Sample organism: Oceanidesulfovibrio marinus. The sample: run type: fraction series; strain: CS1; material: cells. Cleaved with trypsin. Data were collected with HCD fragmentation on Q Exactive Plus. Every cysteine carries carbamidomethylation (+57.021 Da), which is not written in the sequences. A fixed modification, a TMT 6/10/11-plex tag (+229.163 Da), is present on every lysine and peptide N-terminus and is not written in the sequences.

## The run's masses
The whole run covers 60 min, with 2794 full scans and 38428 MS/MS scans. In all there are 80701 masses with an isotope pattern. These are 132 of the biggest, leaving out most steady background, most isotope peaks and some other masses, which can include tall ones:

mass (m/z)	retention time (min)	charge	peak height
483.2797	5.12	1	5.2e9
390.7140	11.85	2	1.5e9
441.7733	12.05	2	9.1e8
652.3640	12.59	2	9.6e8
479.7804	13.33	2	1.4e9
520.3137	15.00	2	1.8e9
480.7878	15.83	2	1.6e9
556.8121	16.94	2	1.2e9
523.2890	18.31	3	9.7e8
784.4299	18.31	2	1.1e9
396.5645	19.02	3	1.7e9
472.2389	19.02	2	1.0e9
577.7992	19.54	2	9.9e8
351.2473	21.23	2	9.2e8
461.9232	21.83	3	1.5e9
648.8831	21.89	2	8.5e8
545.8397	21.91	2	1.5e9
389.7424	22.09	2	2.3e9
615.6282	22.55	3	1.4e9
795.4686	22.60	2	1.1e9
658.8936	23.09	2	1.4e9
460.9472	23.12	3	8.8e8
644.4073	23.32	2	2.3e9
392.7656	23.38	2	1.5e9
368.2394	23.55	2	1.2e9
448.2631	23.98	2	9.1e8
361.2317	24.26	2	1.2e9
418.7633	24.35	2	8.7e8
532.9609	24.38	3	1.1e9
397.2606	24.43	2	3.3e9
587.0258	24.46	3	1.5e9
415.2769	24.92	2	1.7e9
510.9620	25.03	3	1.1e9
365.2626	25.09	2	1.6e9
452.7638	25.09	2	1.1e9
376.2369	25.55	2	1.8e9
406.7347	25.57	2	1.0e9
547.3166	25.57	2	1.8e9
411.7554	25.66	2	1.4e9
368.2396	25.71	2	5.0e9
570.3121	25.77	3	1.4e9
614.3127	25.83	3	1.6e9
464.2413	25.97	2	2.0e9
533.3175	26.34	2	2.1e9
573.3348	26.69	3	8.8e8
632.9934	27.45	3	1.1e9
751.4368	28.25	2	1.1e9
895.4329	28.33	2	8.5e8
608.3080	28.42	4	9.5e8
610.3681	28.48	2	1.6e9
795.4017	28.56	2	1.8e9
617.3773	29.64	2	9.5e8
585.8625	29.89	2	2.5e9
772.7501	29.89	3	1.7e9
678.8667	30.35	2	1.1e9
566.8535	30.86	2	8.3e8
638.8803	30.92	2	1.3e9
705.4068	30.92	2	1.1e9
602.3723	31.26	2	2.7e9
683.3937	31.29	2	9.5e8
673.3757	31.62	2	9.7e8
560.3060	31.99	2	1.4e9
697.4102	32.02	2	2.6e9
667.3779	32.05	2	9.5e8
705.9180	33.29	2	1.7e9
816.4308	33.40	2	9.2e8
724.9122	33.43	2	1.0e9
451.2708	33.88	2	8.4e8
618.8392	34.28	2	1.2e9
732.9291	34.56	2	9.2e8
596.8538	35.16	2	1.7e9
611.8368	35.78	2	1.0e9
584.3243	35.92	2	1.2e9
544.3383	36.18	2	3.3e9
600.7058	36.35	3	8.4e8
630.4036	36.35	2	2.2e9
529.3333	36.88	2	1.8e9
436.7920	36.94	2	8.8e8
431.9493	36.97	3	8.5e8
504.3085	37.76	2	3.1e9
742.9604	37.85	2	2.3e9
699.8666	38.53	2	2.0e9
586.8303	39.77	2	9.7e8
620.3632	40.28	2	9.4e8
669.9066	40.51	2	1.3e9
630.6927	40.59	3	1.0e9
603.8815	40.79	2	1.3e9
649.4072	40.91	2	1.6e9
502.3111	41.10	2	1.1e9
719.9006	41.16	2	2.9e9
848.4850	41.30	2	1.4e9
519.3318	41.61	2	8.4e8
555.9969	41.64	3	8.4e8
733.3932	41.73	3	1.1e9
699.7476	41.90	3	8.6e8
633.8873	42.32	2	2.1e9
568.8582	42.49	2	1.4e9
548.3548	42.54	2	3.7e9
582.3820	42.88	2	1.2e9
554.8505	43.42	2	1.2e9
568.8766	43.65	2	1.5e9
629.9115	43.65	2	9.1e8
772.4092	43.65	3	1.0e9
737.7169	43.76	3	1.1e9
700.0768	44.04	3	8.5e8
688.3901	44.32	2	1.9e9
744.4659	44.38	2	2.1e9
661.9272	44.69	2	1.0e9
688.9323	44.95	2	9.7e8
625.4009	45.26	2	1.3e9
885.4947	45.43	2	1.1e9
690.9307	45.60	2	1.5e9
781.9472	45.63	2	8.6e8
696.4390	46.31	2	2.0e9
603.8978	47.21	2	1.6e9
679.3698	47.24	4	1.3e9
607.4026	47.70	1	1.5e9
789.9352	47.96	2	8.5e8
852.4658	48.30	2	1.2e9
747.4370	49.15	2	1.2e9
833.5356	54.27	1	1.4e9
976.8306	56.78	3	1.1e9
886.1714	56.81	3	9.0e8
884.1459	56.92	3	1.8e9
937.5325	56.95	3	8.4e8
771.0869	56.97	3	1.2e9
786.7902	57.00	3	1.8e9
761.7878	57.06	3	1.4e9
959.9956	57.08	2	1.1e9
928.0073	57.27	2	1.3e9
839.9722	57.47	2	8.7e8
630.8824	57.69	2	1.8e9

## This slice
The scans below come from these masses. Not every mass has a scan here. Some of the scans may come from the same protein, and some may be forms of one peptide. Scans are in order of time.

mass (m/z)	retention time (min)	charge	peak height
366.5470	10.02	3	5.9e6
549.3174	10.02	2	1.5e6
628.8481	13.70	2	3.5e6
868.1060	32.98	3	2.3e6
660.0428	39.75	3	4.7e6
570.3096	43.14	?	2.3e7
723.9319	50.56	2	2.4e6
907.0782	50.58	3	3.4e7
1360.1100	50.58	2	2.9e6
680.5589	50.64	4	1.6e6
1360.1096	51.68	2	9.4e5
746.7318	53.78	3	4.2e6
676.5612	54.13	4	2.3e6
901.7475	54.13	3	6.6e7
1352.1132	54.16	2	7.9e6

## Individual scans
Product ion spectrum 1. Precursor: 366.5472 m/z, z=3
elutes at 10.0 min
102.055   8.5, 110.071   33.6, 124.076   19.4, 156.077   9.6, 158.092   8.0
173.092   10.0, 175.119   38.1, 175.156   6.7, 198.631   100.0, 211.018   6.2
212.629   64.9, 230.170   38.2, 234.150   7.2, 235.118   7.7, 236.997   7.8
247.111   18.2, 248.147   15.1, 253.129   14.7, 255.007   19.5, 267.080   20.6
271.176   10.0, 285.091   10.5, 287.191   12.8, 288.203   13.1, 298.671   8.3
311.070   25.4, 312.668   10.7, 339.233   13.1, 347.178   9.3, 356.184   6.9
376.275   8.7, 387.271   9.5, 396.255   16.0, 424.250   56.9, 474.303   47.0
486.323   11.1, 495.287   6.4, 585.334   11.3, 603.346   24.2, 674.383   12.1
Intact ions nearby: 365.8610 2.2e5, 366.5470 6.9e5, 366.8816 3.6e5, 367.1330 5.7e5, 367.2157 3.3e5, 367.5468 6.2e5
Suggested sequence: GHAESVLR 99%
Source protein: Serine--tRNA ligase (serS, A0A6P1ZL60)
Peaks accounted for: E immonium at 102.06; H immonium at 110.07; y1-NH3 at 158.09; y1 at 175.12; b2²⁺ at 212.63; intact tag at 230.17; b3²⁺ at 248.15; y2-NH3 at 271.18; b1 at 287.19; y2 at 288.20; b4²⁺ at 312.67; b5-H2O²⁺ at 347.18; b5²⁺ at 356.18; y3 at 387.27; a2 at 396.26; b2 at 424.25; y4 at 474.30; b3 at 495.29; y5-H2O at 585.33; y5 at 603.35; y6 at 674.38

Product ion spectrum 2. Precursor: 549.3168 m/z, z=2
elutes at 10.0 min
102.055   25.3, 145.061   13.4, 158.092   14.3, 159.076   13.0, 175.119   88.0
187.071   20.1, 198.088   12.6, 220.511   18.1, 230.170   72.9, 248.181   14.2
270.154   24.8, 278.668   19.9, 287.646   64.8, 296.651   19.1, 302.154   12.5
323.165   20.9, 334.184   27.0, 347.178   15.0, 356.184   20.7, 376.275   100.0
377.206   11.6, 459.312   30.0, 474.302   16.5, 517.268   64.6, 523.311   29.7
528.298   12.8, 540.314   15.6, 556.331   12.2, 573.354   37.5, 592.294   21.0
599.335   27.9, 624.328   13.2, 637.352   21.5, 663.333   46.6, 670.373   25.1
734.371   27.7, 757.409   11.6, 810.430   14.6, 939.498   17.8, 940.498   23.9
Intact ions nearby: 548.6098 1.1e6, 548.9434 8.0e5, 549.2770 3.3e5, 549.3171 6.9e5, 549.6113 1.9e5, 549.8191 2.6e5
The same neutral mass as scan 1, in a different charge state and at about the same time. The peaks in common include that scan's b5²⁺, y1 and y4.
Suggested sequence: GHAESVLR 98%
Source protein: Serine--tRNA ligase (serS, A0A6P1ZL60)
Peaks accounted for: E immonium at 102.06; y1-NH3 at 158.09; y1 at 175.12; intact tag at 230.17; b5-H2O²⁺ at 347.18; b5²⁺ at 356.18; y4 at 474.30; precursor-H2O²⁺ at 540.31; b4 at 624.33; b6 at 810.43
Probably mixed in: M[Oxidation]QSAASGENM[Oxidation]K, charge 3, m/z 548.61; its peaks: y1 at 376.28; y2 at 523.31; b3 at 592.29; y3 at 637.35; b4 at 663.33; b5 at 734.37

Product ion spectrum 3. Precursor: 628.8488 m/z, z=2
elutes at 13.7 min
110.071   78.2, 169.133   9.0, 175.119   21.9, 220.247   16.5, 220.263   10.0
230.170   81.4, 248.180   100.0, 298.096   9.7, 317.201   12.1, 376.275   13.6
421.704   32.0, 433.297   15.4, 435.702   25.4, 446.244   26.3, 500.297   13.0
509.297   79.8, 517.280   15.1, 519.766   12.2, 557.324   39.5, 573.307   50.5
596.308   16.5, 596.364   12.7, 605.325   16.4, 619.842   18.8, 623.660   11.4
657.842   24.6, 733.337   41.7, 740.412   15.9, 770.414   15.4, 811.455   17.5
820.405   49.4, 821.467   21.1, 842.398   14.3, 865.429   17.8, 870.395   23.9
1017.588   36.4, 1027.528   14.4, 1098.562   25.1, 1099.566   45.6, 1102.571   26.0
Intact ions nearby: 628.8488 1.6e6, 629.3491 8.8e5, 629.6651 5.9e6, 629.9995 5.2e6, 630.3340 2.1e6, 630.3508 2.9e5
Suggested sequence: SEAGSYGK 90%
Source protein: Serine--tRNA ligase (serS, A0A6P1ZL60)
Peaks accounted for: intact tag at 230.17; b1 at 317.20; y1 at 376.28; y2 at 433.30; b2 at 446.24; b3 at 517.28; y3 at 596.36; precursor-H2O²⁺ at 619.84; y5 at 740.41; y6 at 811.46

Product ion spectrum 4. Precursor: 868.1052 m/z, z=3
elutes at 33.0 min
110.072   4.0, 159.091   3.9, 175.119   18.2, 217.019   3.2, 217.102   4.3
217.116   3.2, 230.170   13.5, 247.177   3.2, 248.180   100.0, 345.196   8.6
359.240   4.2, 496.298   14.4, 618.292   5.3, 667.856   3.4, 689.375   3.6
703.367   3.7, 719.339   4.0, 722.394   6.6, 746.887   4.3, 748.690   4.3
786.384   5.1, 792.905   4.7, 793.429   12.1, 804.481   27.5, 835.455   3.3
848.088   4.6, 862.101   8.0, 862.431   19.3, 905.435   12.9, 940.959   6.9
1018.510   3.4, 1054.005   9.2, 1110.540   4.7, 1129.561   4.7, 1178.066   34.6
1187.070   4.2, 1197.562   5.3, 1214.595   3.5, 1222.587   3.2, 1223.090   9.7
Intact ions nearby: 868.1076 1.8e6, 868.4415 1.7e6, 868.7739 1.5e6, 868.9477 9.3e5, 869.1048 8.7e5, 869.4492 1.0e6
Suggested sequence: not identified

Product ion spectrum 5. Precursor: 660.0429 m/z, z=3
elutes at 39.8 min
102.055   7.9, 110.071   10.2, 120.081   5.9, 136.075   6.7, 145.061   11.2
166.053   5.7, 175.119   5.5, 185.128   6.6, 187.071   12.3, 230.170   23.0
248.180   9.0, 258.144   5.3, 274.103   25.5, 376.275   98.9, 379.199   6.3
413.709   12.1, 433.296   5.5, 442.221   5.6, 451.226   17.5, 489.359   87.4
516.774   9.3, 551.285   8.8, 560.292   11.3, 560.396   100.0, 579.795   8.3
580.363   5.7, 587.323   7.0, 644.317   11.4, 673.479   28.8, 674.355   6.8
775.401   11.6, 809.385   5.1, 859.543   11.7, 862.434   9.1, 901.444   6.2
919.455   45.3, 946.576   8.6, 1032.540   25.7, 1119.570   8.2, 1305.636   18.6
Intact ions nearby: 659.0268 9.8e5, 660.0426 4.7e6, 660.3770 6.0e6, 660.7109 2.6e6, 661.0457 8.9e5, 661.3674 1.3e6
Suggested sequence: VEESTSGLSGEIALK 99%
Source protein: AsmA family protein (E8L03_09140, A0ABX6NFT6)
Peaks accounted for: E immonium at 102.06; int SG at 145.06; int IA at 185.13; int GE at 187.07; intact tag at 230.17; int SGL at 258.14; int SGE at 274.10; y1 at 376.28; y2 at 489.36; y3 at 560.40; b3 at 587.32; y4 at 673.48; b4 at 674.36; b5 at 775.40; y6 at 859.54; b6 at 862.43; b7-H2O at 901.44; b7 at 919.46; y7 at 946.58; b8 at 1032.54; b9 at 1119.57; b11 at 1305.64

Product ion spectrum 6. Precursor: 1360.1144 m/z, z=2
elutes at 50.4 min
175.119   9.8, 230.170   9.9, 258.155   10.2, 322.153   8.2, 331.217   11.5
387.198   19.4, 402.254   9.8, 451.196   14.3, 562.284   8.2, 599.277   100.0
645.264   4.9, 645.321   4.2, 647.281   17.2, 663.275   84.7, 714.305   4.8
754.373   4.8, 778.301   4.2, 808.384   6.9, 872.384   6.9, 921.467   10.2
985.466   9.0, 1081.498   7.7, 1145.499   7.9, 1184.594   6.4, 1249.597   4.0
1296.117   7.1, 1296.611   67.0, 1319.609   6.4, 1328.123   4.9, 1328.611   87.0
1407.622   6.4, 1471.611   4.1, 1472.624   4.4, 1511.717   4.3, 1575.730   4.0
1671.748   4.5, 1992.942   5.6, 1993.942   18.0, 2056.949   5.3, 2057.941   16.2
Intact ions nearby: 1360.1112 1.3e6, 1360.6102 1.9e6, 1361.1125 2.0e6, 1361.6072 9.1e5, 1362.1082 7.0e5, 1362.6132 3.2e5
Suggested sequence: TACM[Oxidation]YICPNDLMILDPDEM[Oxidation]R 99%
Source protein: Adenylyl-sulfate reductase subunit beta (aprB, A0A6P1ZM66)
Peaks accounted for: y1 at 175.12; intact tag at 230.17; y2-CH4SO at 258.16; y2 at 322.15; b1 at 331.22; y3-CH4SO at 387.20; b2 at 402.25; y3 at 451.20; b3 at 562.28; y5-CH4SO at 599.28; y5-H2O at 645.26; b4-CH4SO at 645.32; y5 at 663.28; y6-CH4SO at 714.31; y6 at 778.30; b5-CH4SO at 808.38; b5 at 872.38; b6-CH4SO at 921.47; b6 at 985.47; b7-CH4SO at 1081.50; b7 at 1145.50; y10-CH4SO at 1184.59; b10-CH4SO at 1407.62; b10 at 1471.61; b10 13C at 1472.62; b15-CH4SO at 1992.94; b15 at 2056.95

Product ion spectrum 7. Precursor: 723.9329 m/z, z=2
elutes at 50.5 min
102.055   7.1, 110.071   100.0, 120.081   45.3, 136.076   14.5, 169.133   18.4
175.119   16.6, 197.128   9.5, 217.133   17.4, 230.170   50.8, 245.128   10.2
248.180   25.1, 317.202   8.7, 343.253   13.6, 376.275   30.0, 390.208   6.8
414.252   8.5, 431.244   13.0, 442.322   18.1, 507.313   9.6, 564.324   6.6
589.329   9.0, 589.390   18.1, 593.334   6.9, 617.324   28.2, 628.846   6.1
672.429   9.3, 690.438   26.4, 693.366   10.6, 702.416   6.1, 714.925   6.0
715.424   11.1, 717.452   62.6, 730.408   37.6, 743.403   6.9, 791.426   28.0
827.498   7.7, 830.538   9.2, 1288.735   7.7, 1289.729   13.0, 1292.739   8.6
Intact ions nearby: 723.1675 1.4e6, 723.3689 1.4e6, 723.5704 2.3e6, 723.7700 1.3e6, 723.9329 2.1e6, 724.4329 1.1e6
Suggested sequence: SNWLPLMK 99%
Source protein: AsmA family protein (E8L03_09140, A0ABX6NFT6)
Peaks accounted for: intact tag at 230.17; b1 at 317.20; y1 at 376.28; b2 at 431.24; y2 at 507.31; a3 at 589.33; b3 at 617.32; a4 at 702.42; precursor-H2O²⁺ at 714.93; y4 at 717.45; b4 at 730.41; y5 at 830.54

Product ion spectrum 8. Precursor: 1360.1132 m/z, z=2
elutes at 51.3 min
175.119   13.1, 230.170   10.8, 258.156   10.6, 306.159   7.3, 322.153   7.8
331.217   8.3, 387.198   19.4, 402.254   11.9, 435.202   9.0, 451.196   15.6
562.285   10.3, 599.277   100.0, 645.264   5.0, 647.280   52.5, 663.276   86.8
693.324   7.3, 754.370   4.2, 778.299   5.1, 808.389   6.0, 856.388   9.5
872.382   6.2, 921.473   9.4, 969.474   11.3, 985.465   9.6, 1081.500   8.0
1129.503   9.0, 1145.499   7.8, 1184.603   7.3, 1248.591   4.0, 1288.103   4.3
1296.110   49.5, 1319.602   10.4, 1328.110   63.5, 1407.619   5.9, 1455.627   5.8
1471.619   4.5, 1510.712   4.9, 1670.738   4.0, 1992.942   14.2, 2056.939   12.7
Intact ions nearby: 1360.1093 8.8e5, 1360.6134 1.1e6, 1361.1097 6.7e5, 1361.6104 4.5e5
Same precursor as scan 6. A modification may sit on another residue here, which would move the fragments between the two sites. The peaks in common include scan 6's b2, b3, b15, y1, y2, y3, y5 and y6.
Suggested sequence: TACMYICPNDLM[Oxidation]ILDPDEM[Oxidation]R 70%; TACM[Oxidation]YICPNDLMILDPDEM[Oxidation]R 30%
Source protein: Adenylyl-sulfate reductase subunit beta (aprB, A0A6P1ZM66)
Fragments explained for the leading candidate: y1 at 175.12; intact tag at 230.17; y2-CH4SO at 258.16; y2 at 322.15; b1 at 331.22; y3-CH4SO at 387.20; b2 at 402.25; y3 at 451.20; b3 at 562.29; y5-CH4SO at 599.28; y5-H2O at 645.26; y5 at 663.28; b4 at 693.32; y6 at 778.30; b5 at 856.39; b6 at 969.47; b7 at 1129.50; precursor-CH4SO²⁺ at 1328.11; b10 at 1455.63; b15-CH4SO at 1992.94; b15 at 2056.94

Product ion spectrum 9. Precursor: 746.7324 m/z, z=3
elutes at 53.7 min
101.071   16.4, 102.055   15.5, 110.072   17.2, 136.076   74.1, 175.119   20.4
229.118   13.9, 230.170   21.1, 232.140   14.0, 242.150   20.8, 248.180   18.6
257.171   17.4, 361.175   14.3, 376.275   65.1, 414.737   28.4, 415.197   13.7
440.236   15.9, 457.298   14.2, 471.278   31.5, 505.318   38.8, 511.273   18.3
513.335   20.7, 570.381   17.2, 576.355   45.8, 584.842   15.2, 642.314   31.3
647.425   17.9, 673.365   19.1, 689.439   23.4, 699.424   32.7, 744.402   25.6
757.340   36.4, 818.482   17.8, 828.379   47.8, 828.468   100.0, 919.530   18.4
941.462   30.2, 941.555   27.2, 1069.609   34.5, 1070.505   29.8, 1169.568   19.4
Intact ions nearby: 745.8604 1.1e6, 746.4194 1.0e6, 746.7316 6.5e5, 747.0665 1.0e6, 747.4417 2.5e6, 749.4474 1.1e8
Suggested sequence: VQLEELQVELADMAAHGR 99%
Source protein: AsmA family protein (E8L03_09140, A0ABX6NFT6)
Peaks accounted for: Q immonium at 101.07; E immonium at 102.06; H immonium at 110.07; y1 at 175.12; int VE at 229.12; intact tag at 230.17; y2 at 232.14; int QL at 242.15; y4 at 440.24; b2 at 457.30; y5 at 511.27; b3 at 570.38; y6 at 642.31; b4 at 699.42; y7 at 757.34; y8 at 828.38; b5 at 828.47; y9 at 941.46; b6 at 941.56; b7 at 1069.61; y10 at 1070.51; y11 at 1169.57

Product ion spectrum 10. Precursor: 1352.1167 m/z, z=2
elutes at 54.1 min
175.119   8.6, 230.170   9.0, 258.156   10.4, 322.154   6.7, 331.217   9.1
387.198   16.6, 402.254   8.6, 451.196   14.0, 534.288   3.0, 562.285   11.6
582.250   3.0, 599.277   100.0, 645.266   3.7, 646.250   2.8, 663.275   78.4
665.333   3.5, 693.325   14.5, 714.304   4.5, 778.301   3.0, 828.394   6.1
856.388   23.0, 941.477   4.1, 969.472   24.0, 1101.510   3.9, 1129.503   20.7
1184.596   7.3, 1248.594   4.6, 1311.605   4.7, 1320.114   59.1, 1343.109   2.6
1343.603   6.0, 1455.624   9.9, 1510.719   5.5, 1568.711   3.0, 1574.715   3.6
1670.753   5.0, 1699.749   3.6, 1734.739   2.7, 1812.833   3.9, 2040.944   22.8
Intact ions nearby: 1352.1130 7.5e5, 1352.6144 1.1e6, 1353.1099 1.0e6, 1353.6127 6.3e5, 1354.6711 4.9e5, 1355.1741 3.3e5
Compared with scan 6, the neutral mass is about 16.00 Da lighter. The peaks in common include that scan's b1, b2, b3, y1, y2, y3, y5 and y6. Shifted by that mass: scan 6's b5 to 856.39, b6 to 969.47, b7 to 1129.50, b10 to 1455.62, b15 to 2040.94.
Suggested sequence: TACMYICPNDLMILDPDEM[Oxidation]R 99%
Source protein: Adenylyl-sulfate reductase subunit beta (aprB, A0A6P1ZM66)
Peaks accounted for: y1 at 175.12; intact tag at 230.17; y2-CH4SO at 258.16; y2 at 322.15; b1 at 331.22; y3-CH4SO at 387.20; b2 at 402.25; y3 at 451.20; a3 at 534.29; b3 at 562.29; y5-CH4SO at 599.28; y5-H2O at 645.27; y5-NH3 at 646.25; y5 at 663.28; a4 at 665.33; b4 at 693.33; y6-CH4SO at 714.30; y6 at 778.30; a5 at 828.39; b5 at 856.39; a6 at 941.48; b6 at 969.47; a7 at 1101.51; b7 at 1129.50; y10-CH4SO at 1184.60; y10 at 1248.59; precursor-CH4SO²⁺ at 1320.11; precursor-H2O²⁺ at 1343.11; precursor-NH3²⁺ at 1343.60; b10 at 1455.62; y13-CH4SO at 1510.72; b11 at 1568.71; y13 at 1574.72; y14-CH4SO at 1670.75; b12 at 1699.75; y14 at 1734.74; b13 at 1812.83; b15 at 2040.94

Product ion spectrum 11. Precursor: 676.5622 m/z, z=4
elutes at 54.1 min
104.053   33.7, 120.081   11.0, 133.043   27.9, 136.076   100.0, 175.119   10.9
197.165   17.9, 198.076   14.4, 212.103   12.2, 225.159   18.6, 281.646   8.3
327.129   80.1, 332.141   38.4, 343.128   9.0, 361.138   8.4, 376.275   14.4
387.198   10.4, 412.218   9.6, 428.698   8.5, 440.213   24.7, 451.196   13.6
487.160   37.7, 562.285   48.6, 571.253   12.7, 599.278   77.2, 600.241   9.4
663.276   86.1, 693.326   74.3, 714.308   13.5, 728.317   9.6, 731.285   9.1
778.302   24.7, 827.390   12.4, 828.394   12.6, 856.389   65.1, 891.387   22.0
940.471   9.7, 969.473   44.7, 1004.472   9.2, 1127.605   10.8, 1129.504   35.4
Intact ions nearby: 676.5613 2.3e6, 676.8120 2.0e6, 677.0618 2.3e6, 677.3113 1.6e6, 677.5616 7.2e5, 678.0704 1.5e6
Same neutral mass as scan 10, in a different charge state and at about the same time. Recurring here: scan 10's b4, b5, b6, b7, y1, y3, y5 and y6.
Suggested sequence: TACMYICPNDLMILDPDEM[Oxidation]R 99%
Source protein: Adenylyl-sulfate reductase subunit beta (aprB, A0A6P1ZM66)
Peaks accounted for: M immonium at 104.05; C(cam) immonium at 133.04; Y immonium at 136.08; y1 at 175.12; int PN at 212.10; int PND at 327.13; y5²⁺ at 332.14; y3-CH4SO at 387.20; int PNDL at 440.21; y3 at 451.20; int CPND at 487.16; b3 at 562.29; int PNDLM at 571.25; y5-CH4SO at 599.28; y5 at 663.28; b4 at 693.33; y6-CH4SO at 714.31; y6 at 778.30; y7-CH4SO at 827.39; a5 at 828.39; b5 at 856.39; y7 at 891.39; y8-CH4SO at 940.47; b6 at 969.47; y8 at 1004.47; b7 at 1129.50

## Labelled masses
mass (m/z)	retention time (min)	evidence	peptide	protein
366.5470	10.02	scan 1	GHAESVLR	serS
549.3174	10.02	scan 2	GHAESVLR	serS
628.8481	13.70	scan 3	SEAGSYGK	serS
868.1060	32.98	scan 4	not assigned	-
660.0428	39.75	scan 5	VEESTSGLSGEIALK	AsmA family protein (A0ABX6NFT6)
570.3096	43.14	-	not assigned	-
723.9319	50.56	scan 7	SNWLPLMK	AsmA family protein (A0ABX6NFT6)
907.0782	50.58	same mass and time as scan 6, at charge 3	TACM[Oxidation]YICPNDLMILDPDEM[Oxidation]R	aprB
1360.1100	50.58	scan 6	TACM[Oxidation]YICPNDLMILDPDEM[Oxidation]R	aprB
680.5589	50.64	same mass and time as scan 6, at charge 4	TACM[Oxidation]YICPNDLMILDPDEM[Oxidation]R	aprB
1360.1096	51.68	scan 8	TACMYICPNDLM[Oxidation]ILDPDEM[Oxidation]R (site uncertain)	aprB
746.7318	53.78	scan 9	VQLEELQVELADMAAHGR	AsmA family protein (A0ABX6NFT6)
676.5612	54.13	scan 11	TACMYICPNDLMILDPDEM[Oxidation]R	aprB
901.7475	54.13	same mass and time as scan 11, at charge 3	TACMYICPNDLMILDPDEM[Oxidation]R	aprB
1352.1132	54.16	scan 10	TACMYICPNDLMILDPDEM[Oxidation]R	aprB

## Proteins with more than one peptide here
- Scans 1, 2 and 3: 2 peptides of Serine--tRNA ligase (serS, A0A6P1ZL60). These scans cover residues 263-270 and 304-311 of its 427 residues.
- Scans 5, 7 and 9: 3 peptides of AsmA family protein (E8L03_09140, A0ABX6NFT6). These scans cover residues 125-132, 213-227 and 351-368 of its 1106 residues.